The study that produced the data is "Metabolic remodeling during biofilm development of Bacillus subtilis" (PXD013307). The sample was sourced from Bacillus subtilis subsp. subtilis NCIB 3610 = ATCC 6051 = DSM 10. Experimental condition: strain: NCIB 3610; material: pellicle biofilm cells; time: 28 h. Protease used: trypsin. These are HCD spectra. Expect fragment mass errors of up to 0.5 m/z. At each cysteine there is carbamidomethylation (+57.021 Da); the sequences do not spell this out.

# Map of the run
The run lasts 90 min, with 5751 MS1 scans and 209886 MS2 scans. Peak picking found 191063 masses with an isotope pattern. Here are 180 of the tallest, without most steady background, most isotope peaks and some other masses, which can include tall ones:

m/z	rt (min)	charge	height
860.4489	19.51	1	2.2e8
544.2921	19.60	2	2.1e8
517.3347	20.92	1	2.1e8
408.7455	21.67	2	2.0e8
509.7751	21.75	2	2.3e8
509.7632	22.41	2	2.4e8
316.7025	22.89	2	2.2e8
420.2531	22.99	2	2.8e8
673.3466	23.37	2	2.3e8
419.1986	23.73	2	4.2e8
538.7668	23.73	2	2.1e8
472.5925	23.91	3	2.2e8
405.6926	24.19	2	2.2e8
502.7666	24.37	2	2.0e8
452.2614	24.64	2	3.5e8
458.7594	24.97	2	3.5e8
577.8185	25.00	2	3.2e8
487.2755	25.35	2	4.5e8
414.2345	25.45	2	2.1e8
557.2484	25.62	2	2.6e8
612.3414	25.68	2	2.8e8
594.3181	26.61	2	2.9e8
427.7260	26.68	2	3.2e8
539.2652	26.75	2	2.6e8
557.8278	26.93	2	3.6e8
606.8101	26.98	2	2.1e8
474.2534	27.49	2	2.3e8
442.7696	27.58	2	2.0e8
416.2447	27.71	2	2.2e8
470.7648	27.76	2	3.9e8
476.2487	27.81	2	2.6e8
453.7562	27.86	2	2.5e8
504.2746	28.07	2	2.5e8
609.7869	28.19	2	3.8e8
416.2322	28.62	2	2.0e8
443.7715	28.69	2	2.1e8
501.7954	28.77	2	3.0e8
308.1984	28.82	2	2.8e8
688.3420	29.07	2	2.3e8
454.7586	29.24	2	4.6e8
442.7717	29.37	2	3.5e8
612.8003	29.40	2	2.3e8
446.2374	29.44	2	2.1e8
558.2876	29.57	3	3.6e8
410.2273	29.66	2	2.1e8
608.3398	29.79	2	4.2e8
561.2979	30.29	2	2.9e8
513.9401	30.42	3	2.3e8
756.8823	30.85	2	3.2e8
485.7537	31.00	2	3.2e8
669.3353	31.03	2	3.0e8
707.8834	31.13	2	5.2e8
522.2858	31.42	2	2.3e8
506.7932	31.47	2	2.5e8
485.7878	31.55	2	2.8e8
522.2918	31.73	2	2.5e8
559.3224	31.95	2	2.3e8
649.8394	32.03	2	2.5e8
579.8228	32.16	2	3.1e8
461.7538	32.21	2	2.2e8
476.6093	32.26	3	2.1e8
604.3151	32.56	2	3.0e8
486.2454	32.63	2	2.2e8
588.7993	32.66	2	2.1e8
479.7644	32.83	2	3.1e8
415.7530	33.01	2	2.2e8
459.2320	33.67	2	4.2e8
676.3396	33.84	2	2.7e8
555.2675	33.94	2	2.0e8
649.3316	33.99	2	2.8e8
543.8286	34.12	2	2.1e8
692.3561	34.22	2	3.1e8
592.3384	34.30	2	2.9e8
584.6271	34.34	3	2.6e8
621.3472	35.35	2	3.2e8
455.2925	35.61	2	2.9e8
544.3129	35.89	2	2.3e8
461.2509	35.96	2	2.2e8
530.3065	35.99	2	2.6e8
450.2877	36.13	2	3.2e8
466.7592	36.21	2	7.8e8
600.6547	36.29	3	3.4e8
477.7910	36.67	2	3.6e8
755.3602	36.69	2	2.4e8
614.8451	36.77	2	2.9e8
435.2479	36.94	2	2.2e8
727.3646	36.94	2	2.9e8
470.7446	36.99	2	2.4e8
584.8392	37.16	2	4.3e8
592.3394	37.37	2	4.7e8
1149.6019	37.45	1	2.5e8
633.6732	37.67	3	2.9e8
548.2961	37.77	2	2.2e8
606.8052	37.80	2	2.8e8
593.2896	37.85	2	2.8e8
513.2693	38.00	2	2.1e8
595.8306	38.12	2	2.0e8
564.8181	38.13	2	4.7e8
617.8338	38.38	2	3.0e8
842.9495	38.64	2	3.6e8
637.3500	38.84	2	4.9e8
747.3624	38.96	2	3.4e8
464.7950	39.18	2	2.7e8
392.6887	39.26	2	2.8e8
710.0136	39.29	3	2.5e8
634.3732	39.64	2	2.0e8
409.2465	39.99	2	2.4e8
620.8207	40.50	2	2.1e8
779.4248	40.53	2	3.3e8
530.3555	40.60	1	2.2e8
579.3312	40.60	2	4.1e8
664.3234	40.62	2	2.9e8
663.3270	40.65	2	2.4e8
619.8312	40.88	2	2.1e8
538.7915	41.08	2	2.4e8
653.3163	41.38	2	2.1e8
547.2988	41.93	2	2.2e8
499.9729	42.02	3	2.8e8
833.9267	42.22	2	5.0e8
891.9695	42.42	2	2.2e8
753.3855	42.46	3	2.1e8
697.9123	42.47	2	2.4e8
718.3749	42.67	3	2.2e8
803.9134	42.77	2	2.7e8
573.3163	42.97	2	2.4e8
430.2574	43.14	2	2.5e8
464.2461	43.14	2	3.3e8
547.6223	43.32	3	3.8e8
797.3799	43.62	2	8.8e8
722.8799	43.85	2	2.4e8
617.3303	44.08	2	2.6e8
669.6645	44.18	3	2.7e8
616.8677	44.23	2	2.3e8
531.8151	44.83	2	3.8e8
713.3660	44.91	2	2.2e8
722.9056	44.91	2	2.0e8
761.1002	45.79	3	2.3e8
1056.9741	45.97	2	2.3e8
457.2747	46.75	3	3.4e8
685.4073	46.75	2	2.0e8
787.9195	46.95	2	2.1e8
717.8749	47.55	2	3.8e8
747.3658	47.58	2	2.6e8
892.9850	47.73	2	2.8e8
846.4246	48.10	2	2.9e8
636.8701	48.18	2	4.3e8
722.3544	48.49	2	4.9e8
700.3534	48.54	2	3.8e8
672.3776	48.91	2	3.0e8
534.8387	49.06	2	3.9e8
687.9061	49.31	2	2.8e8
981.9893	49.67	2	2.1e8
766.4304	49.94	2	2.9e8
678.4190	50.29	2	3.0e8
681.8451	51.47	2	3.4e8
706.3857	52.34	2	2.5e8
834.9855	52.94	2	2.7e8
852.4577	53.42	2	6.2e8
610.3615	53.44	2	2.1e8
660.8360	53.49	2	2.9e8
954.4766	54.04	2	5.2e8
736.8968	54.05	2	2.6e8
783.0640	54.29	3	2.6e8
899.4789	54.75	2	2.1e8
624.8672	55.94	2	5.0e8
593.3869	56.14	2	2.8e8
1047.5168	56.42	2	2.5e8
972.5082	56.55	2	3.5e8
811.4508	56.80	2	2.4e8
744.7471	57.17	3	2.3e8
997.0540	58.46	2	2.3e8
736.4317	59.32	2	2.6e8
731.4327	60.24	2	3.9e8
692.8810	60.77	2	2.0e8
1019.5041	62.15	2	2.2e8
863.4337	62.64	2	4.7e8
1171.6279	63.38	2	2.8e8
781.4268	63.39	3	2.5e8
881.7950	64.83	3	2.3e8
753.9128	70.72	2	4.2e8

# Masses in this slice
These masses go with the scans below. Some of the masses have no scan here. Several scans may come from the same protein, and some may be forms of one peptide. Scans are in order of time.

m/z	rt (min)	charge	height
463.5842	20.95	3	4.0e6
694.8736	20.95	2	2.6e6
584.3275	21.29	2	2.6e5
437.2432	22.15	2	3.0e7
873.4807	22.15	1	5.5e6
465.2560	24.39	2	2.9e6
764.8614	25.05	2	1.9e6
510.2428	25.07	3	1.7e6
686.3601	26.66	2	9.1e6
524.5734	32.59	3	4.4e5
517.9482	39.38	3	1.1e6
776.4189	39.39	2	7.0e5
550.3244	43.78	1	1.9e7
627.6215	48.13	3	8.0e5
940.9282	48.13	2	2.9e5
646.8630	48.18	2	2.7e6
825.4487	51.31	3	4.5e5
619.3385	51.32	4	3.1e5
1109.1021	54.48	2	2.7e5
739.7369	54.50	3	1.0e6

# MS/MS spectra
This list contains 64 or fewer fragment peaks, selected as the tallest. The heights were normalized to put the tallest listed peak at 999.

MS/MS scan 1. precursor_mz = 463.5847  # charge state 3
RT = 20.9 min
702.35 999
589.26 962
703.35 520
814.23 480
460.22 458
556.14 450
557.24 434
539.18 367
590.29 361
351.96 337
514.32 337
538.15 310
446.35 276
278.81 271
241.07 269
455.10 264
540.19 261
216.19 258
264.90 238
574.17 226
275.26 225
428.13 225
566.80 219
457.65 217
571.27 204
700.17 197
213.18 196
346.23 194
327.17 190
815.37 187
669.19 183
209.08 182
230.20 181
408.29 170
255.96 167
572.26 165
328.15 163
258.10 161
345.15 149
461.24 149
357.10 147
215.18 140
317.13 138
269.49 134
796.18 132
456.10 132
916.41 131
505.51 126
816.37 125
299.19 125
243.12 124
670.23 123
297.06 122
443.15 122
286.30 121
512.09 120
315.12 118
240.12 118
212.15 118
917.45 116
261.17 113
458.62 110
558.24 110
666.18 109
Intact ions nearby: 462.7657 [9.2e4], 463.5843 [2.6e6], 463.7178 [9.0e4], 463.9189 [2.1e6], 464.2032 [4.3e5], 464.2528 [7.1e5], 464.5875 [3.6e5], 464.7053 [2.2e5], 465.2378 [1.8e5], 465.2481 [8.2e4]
Match: QESQTLIENAKK [99%]
Matched peaks: y2 at 275.26, y3 at 346.23, y4 at 460.22, y5 at 589.26, y6 at 702.35, y6++ at 351.96, y7++ at 408.29, y8 at 916.41, y10++ at 566.80, b2 at 258.10, b3 at 345.15, b5 at 574.17, y5-H2O at 571.27, b2-NH3 at 241.07, b4-H2O at 455.10, b5-H2O at 556.14, a3 at 317.13, precursor-H2O+++ at 457.65, y4 M+1 at 461.24, y5 M+1 at 590.29, y6 M+1 at 703.35

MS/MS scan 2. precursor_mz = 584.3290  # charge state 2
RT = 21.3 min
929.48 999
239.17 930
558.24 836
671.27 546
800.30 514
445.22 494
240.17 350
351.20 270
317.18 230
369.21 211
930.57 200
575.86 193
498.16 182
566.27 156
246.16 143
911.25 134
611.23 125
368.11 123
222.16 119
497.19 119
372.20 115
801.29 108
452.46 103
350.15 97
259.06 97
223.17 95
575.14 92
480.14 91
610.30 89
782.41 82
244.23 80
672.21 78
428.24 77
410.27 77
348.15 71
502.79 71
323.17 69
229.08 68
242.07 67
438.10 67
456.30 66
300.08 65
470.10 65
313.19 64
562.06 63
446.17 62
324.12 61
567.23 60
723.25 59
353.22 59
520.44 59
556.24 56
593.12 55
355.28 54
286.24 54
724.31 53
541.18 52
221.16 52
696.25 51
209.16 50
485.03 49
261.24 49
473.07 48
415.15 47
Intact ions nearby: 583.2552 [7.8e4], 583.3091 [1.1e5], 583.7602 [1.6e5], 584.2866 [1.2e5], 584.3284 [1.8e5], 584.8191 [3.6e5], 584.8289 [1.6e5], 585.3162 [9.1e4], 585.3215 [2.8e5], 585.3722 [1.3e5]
Match: QKE[Dehydrated]EIIQAAR [25%]; alternatively anything else [75%]
Matched peaks: y2 at 246.16, y3 at 317.18, y4 at 445.22, y5 at 558.24, y6 at 671.27, y7 at 800.30, y8 at 911.25, y8++ at 456.30, b3 at 368.11, b4 at 497.19, b5 at 610.30, b6 at 723.25, y3-NH3 at 300.08, y4-NH3 at 428.24, y5-NH3 at 541.18, y7-H2O at 782.41, b2-H2O at 239.17, b3-H2O at 350.15, b3-NH3 at 351.20, b4-NH3 at 480.14, b5-NH3 at 593.12, precursor-H2O++ at 575.14, y4 M+1 at 446.17, y6 M+1 at 672.21, y7 M+1 at 801.29

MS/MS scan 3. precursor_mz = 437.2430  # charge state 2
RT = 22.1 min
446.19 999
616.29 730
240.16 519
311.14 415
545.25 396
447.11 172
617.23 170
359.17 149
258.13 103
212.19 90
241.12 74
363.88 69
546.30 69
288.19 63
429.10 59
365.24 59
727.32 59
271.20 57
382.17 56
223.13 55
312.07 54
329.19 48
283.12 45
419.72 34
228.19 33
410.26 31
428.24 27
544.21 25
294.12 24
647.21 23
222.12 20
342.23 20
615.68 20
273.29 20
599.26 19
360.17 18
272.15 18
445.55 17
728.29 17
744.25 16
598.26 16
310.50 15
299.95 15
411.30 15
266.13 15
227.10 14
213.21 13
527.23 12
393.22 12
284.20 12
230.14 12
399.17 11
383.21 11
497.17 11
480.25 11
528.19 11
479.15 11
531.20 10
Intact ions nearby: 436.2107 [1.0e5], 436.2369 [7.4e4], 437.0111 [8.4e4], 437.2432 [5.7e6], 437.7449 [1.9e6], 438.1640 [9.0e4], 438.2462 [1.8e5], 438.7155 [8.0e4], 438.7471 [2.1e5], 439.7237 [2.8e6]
Match: EQAVSALR [99%]
Matched peaks: y2 at 288.19, y3 at 359.17, y4 at 446.19, y5 at 545.25, y6 at 616.29, b2 at 258.13, b3 at 329.19, y2-NH3 at 271.20, y3-NH3 at 342.23, y7-NH3 at 727.32, b2-H2O at 240.16, b3-H2O at 311.14, b4-H2O at 410.26, y3 M+1 at 360.17, y4 M+1 at 447.11, y5 M+1 at 546.30, y6 M+1 at 617.23, y7-NH3 M+1 at 728.29

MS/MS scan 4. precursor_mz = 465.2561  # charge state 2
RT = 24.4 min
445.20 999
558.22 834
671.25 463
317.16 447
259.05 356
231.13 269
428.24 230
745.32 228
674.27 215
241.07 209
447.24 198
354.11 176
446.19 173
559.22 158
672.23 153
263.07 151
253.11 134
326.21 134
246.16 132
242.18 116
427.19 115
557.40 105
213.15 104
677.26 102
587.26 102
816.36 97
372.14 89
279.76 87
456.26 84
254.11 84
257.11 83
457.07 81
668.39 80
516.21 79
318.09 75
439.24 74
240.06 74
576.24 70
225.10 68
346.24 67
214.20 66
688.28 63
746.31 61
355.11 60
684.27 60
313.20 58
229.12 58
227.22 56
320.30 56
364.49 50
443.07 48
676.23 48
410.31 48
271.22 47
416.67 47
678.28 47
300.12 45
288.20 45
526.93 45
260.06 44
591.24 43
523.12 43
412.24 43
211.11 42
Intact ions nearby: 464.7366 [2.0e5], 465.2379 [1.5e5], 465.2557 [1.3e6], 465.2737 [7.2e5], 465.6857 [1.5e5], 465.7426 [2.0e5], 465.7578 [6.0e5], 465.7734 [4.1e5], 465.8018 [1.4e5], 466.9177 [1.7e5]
Match: EEIIQAAR [99%]
Matched peaks: y2 at 246.16, y3 at 317.16, y4 at 445.20, y5 at 558.22, y5++ at 279.76, y6 at 671.25, b2 at 259.05, b3 at 372.14, b6 at 684.27, y2-NH3 at 229.12, y3-NH3 at 300.12, b2-H2O at 241.07, b3-H2O at 354.11, a2 at 231.13, precursor-H2O++ at 456.26, y4 M+1 at 446.19, y5 M+1 at 559.22, y6 M+1 at 672.23

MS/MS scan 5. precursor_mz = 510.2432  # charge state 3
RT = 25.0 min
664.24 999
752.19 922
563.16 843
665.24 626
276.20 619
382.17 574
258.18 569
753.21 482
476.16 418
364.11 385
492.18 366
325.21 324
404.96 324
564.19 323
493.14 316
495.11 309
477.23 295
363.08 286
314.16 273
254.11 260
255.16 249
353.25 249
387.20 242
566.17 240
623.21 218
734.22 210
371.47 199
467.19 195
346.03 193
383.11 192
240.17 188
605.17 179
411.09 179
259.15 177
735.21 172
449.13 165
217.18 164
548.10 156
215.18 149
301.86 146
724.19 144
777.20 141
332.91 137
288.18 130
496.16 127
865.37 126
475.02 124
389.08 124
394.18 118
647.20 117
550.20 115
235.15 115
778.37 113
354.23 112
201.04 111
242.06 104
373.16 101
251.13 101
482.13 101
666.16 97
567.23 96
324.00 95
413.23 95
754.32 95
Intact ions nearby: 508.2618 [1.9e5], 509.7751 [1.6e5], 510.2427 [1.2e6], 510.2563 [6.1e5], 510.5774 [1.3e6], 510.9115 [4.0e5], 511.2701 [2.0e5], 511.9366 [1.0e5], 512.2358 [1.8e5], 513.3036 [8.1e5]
Match: EDHIAGEITSAEEK [99%]
Matched peaks: y2 at 276.20, y3 at 404.96, y4 at 476.16, y5 at 563.16, y6 at 664.24, y7++ at 389.08, y9++ at 482.13, b3 at 382.17, b4 at 495.11, b5 at 566.17, b6 at 623.21, b7 at 752.19, b8 at 865.37, y6-NH3 at 647.20, b6-H2O at 605.17, b7-H2O at 734.22, a4 or y13+++ at 467.19, b3 M+1 at 383.11, b4 M+1 at 496.16, y5 M+1 at 564.19, b5 M+1 at 567.23, b7 M+1 at 753.21

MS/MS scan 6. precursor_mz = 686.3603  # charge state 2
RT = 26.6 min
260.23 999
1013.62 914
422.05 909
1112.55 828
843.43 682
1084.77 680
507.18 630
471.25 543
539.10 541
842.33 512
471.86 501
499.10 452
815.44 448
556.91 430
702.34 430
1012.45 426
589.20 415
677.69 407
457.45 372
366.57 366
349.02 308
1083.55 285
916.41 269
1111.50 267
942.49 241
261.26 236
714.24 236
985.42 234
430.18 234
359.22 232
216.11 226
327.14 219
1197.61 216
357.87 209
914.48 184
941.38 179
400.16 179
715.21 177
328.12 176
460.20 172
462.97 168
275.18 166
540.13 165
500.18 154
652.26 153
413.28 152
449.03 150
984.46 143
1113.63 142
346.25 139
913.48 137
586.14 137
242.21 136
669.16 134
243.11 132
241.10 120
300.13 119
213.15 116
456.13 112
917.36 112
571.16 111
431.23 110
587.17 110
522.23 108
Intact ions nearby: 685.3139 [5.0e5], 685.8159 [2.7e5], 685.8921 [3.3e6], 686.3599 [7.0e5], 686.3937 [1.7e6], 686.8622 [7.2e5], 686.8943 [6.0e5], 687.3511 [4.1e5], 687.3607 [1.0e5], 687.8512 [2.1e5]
Relative to scan 1, this peptide measures about 17.03 Da lighter. Recurring here: scan 1's y2, y3, y4, y5, y6 and y8. Shifted by that mass: scan 1's b2 to 241.10.
Match: [Gln->pyro-Glu]-QESQTLIENAKK [99%]
Matched peaks: y2 at 275.18, y3 at 346.25, y4 at 460.20, y5 at 589.20, y6 at 702.34, y7 at 815.44, y8 at 916.41, b2 at 241.10, b4 at 456.13, y5-H2O at 571.16, b5-H2O at 539.10, b6-H2O at 652.26, a3 at 300.13, y8 M+1 at 917.36

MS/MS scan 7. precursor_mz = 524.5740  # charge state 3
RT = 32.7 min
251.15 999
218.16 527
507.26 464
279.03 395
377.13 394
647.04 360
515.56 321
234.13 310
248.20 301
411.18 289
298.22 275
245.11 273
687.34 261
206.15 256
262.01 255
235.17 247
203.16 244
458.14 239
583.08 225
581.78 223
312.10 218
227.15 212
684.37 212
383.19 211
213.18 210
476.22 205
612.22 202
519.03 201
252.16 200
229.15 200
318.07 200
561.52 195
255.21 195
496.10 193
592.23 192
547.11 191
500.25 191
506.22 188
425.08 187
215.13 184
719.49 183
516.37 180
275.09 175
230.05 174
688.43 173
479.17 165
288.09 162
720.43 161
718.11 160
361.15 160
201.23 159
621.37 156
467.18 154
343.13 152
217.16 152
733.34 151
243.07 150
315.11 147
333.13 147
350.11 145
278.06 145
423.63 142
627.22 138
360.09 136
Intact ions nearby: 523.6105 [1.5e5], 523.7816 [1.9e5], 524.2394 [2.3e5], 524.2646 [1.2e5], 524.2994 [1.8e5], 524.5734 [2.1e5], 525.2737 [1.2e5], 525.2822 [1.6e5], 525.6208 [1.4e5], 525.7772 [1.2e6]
Match: MFMGEYQHTIDAK isolated at M+1 [98%]
Matched peaks: y2 at 218.16, y3 at 333.13, y5 at 547.11, y6 at 684.37, y11++ at 647.04, b2 at 279.03, b4 at 467.18, a2 at 251.15

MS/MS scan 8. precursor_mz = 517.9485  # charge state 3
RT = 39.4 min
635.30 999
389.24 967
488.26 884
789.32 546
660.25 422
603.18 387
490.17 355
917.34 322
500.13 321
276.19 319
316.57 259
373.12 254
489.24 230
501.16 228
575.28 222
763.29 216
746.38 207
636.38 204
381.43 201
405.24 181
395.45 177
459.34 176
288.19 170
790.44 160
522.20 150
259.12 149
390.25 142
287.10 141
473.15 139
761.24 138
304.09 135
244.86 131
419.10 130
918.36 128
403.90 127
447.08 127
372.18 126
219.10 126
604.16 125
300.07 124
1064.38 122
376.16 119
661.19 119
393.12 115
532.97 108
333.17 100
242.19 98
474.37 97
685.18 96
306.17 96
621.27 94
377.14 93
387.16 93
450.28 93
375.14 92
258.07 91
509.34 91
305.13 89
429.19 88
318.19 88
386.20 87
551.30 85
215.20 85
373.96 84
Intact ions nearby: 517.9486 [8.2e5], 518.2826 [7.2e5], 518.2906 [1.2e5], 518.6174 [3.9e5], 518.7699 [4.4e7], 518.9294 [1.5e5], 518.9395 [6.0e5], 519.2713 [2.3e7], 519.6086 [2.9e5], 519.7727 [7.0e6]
Match: FREGLGEQFVLTR [99%]
Matched peaks: y2 at 276.19, y3 at 389.24, y4 at 488.26, y5 at 635.30, y5++ at 318.19, y6 at 763.29, b2 at 304.09, b4 at 490.17, b5 at 603.18, b6 at 660.25, b7 at 789.32, b7++ at 395.45, b8 at 917.34, b8++ at 459.34, b9 at 1064.38, b9++ at 532.97, y2-H2O at 258.07, y2-NH3 at 259.12, y3-NH3 at 372.18, y6-NH3 at 746.38, b2-NH3 at 287.10, b4-NH3 at 473.15, b8-H2O++ at 450.28, a3 at 405.24, a5 at 575.28, y3 M+1 at 390.25, y4 M+1 at 489.24, b5 M+1 at 604.16, y5 M+1 at 636.38, b6 M+1 at 661.19, b7 M+1 at 790.44, b8 M+1 at 918.36

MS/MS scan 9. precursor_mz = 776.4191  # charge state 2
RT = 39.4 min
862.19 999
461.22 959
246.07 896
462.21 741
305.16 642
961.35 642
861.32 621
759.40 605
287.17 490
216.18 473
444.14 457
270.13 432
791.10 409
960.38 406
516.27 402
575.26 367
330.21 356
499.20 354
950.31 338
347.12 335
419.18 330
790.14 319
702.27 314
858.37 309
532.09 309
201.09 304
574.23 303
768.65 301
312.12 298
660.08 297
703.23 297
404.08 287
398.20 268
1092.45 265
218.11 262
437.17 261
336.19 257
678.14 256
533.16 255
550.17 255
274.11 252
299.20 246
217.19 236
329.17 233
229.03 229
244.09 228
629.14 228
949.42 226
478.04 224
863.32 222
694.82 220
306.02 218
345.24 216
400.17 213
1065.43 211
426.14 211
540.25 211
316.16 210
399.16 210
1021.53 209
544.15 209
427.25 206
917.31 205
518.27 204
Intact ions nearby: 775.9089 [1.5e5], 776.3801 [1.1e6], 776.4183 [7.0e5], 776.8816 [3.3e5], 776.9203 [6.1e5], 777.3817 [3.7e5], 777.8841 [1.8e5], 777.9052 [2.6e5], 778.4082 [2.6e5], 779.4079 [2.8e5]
Match: FREGLGEQFVLTR [75%]; alternatively anything else [25%]
Matched peaks: y8 at 949.42, y9++ at 532.09, b8 at 917.31, b2-NH3 at 287.17

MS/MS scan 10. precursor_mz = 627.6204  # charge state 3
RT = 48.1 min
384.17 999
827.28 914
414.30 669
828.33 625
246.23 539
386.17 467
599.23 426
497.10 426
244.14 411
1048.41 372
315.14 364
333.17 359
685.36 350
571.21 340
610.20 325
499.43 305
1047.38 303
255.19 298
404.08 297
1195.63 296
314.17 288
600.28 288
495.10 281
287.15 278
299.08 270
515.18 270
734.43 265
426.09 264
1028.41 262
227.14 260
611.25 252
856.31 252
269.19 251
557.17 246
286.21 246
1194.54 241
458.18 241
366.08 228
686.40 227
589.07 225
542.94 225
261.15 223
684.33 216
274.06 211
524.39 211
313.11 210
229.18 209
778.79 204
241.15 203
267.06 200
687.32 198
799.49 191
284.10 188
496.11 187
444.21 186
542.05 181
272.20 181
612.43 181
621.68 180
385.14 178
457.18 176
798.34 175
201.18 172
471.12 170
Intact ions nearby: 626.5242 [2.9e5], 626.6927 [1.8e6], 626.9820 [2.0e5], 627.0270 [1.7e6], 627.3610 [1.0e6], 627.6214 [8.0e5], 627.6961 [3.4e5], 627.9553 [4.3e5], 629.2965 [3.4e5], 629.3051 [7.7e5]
Match: GLDQCLFGYPMHEWK [99%]
Matched peaks: y2 at 333.17, y4 at 599.23, y6 at 827.28, y8 at 1047.38, y8++ at 524.39, y9 at 1194.54, y11++ at 734.43, y12++ at 798.34, y13++ at 856.31, y13+++ at 571.21, b3 at 286.21, y2-H2O at 315.14, y3-H2O at 444.21, b5-NH3 at 557.17, a4 at 386.17, y6++ or b4 at 414.30, precursor-H2O+++ at 621.68, y6 M+1 at 828.33

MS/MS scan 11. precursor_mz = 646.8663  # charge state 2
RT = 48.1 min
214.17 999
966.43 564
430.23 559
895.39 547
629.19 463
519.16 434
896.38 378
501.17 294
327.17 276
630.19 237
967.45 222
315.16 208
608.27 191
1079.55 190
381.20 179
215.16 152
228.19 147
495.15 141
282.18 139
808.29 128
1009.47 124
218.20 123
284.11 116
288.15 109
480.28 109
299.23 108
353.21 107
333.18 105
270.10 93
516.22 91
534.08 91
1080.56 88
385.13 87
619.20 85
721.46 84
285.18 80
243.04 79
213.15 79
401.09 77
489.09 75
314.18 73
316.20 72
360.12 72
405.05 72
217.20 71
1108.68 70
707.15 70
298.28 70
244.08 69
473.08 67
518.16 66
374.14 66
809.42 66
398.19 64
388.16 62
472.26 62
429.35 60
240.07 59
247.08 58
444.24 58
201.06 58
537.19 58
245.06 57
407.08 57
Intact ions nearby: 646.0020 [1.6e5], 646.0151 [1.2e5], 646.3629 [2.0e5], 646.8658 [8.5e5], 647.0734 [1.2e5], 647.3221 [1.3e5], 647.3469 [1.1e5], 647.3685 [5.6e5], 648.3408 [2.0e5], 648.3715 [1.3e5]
Match: VNIASSLLNYAK [99%]
Matched peaks: y2 at 218.20, y4 at 495.15, y5 at 608.27, y6 at 721.46, y7 at 808.29, y8 at 895.39, y9 at 966.43, y10 at 1079.55, b2 at 214.17, b3 at 327.17, b4 at 398.19, y2-NH3 at 201.06, a3 at 299.23, y3 or b4-NH3 at 381.20, y7 M+1 at 809.42, y8 M+1 at 896.38, y9 M+1 at 967.45, y10 M+1 at 1080.56

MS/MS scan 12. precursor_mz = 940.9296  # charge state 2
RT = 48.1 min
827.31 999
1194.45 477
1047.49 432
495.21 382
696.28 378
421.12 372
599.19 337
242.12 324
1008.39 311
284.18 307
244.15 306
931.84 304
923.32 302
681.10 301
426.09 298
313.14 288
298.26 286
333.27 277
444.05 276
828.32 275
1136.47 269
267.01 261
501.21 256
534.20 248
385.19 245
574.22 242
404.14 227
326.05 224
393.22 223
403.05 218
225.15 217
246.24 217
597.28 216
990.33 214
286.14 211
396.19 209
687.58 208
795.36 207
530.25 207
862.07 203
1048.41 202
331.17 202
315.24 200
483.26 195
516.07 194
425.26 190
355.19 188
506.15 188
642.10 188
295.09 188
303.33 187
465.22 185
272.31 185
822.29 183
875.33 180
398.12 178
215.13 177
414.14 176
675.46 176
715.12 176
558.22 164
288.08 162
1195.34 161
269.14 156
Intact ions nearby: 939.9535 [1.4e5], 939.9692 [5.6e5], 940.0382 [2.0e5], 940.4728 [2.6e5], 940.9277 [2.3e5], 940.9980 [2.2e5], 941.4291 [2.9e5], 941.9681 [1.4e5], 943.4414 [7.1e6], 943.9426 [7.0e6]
Same neutral mass as scan 10, in a different charge state and at about the same time. The peaks in common include scan 10's b3, y2, y4, y6, y8 and y9.
Match: GLDQCLFGYPMHEWK [99%]
Matched peaks: y2 at 333.27, y4 at 599.19, y6 at 827.31, y7 at 990.33, y8 at 1047.49, y9 at 1194.45, b3 at 286.14, b4 at 414.14, b5 at 574.22, b4-H2O at 396.19, precursor-H2O++ at 931.84, y6 M+1 at 828.32, y8 M+1 at 1048.41, y9 M+1 at 1195.34

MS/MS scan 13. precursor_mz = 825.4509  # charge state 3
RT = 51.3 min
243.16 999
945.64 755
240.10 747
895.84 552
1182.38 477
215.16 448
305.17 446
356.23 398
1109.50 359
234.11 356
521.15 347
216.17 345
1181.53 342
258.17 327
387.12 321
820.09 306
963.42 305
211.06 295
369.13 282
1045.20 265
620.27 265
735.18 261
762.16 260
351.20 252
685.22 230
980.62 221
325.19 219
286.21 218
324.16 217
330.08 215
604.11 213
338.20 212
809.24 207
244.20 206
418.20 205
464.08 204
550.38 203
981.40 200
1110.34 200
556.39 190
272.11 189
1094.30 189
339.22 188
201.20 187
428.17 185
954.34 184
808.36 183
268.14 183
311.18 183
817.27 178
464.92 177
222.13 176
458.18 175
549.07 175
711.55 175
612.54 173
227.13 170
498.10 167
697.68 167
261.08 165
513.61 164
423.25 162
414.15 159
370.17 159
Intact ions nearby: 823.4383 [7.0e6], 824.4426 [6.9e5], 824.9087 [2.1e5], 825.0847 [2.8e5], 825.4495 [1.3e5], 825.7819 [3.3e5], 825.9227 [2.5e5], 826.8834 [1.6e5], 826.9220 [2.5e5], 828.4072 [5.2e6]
Match: EKEQAVSALREQVASLSVMIASK [99%]
Matched peaks: y2 at 234.11, y3 at 305.17, y4 at 418.20, y17++ at 895.84, y19++ at 980.62, y21++ at 1109.50, b3 at 387.12, b18++ at 963.42, b2-H2O at 240.10, b3-H2O at 369.13, b2 or b4++ at 258.17, b6 or b12++ at 685.22, b13++ or y7 at 735.18

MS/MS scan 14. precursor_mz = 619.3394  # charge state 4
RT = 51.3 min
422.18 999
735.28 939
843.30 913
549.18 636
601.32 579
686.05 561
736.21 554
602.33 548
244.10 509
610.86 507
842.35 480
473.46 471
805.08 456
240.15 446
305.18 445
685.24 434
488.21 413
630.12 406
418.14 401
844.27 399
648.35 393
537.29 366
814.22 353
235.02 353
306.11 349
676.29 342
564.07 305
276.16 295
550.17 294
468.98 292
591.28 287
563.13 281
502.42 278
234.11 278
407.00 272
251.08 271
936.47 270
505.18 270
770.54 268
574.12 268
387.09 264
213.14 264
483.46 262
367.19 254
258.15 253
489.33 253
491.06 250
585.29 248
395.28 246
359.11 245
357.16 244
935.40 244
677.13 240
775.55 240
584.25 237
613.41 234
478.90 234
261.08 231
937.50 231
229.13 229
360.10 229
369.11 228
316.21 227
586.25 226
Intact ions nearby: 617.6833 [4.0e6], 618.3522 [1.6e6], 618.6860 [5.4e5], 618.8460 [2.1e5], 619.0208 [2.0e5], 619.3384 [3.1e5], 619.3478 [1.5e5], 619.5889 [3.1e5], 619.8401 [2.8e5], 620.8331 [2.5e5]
The same neutral mass as scan 13, in a different charge state and at about the same time. Shared peaks include scan 13's b3, y2, y3 and y4.
Match: EKEQAVSALREQVASLSVMIASK [99%]
Matched peaks: y2 at 234.11, y3 at 305.18, y4 at 418.14, y5 at 549.18, y6 at 648.35, y7 at 735.28, y9 at 935.40, b3 at 387.09, b8 at 843.30, b8++ at 422.18, b9++ at 478.90, b14++ at 770.54, b15++ at 814.22, b3-H2O at 369.11, a3 at 359.11, b4++ or b2 at 258.15, b6 or b12++ at 685.24, y5 M+1 at 550.17, y7 M+1 at 736.21, b8 M+1 at 844.27

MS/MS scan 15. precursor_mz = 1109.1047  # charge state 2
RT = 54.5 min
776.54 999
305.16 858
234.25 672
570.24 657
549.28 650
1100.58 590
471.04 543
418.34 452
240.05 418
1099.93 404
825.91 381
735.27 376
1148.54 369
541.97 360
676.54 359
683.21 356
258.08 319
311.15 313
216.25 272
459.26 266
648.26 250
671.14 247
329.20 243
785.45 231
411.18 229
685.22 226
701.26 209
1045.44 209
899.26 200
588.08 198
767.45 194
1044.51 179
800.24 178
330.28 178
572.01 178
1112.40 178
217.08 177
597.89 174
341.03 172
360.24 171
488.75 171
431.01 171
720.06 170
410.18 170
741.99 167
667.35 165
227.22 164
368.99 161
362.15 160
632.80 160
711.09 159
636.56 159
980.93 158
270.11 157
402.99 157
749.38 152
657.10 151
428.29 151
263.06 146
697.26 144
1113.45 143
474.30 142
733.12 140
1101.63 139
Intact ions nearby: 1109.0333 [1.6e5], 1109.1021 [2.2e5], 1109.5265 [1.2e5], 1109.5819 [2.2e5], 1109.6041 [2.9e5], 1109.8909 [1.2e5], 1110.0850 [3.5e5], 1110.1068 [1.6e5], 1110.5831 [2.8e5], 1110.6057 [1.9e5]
Relative to scan 14, the neutral mass is about 257.13 Da lighter. Recurring here: that scan's y2, y3, y4, y5, y6 and y7.
Match: EQAVSALREQVASLSVMIASK [99%]
Matched peaks: y2 at 234.25, y3 at 305.16, y4 at 418.34, y5 at 549.28, y6 at 648.26, y7 at 735.27, y20++ at 1044.51, b2 at 258.08, b3 at 329.20, b4 at 428.29, b10 at 1112.40, b2-H2O at 240.05, b3-H2O at 311.15, b4-H2O at 410.18, b4-NH3 at 411.18, precursor-H2O++ at 1099.93, b10 M+1 at 1113.45

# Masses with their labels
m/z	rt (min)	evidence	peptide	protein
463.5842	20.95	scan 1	QESQTLIENAKK	atpF
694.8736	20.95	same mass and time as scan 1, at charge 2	QESQTLIENAKK	atpF
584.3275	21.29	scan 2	QKE[Dehydrated]EIIQAAR (only a guess)	atpF, if the peptide is right
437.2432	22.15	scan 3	EQAVSALR	atpF
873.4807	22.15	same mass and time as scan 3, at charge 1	EQAVSALR	atpF
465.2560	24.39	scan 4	EEIIQAAR	atpF
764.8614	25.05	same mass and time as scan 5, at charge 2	EDHIAGEITSAEEK	atpF
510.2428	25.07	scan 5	EDHIAGEITSAEEK	atpF
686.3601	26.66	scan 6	[Gln->pyro-Glu]-QESQTLIENAKK	atpF
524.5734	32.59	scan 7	MFMGEYQHTIDAK isolated at M+1	mraZ
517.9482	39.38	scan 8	FREGLGEQFVLTR	mraZ
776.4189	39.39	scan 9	FREGLGEQFVLTR (uncertain)	mraZ, if the peptide is right
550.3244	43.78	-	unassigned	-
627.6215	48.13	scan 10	GLDQCLFGYPMHEWK	mraZ
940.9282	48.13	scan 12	GLDQCLFGYPMHEWK	mraZ
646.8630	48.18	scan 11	VNIASSLLNYAK	mraZ
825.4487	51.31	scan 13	EKEQAVSALREQVASLSVMIASK	atpF
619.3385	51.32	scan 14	EKEQAVSALREQVASLSVMIASK	atpF
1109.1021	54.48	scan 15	EQAVSALREQVASLSVMIASK	atpF
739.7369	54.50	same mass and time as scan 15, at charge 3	EQAVSALREQVASLSVMIASK	atpF

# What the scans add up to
- Scans 1, 3, 4, 5, 6, 13, 14 and 15: 6 peptides of ATP synthase subunit b (atpF, P37814). These scans cover residues 47-60, 80-91, 98-105 and 122-144 of its 170 residues. Scan 2 may belong here too.
- Scans 7, 8, 10, 11 and 12: 4 peptides of Transcriptional regulator MraZ (mraZ, P55343). These scans cover residues 1-13, 22-49 and 87-98 of its 143 residues. Scan 9 may belong here too.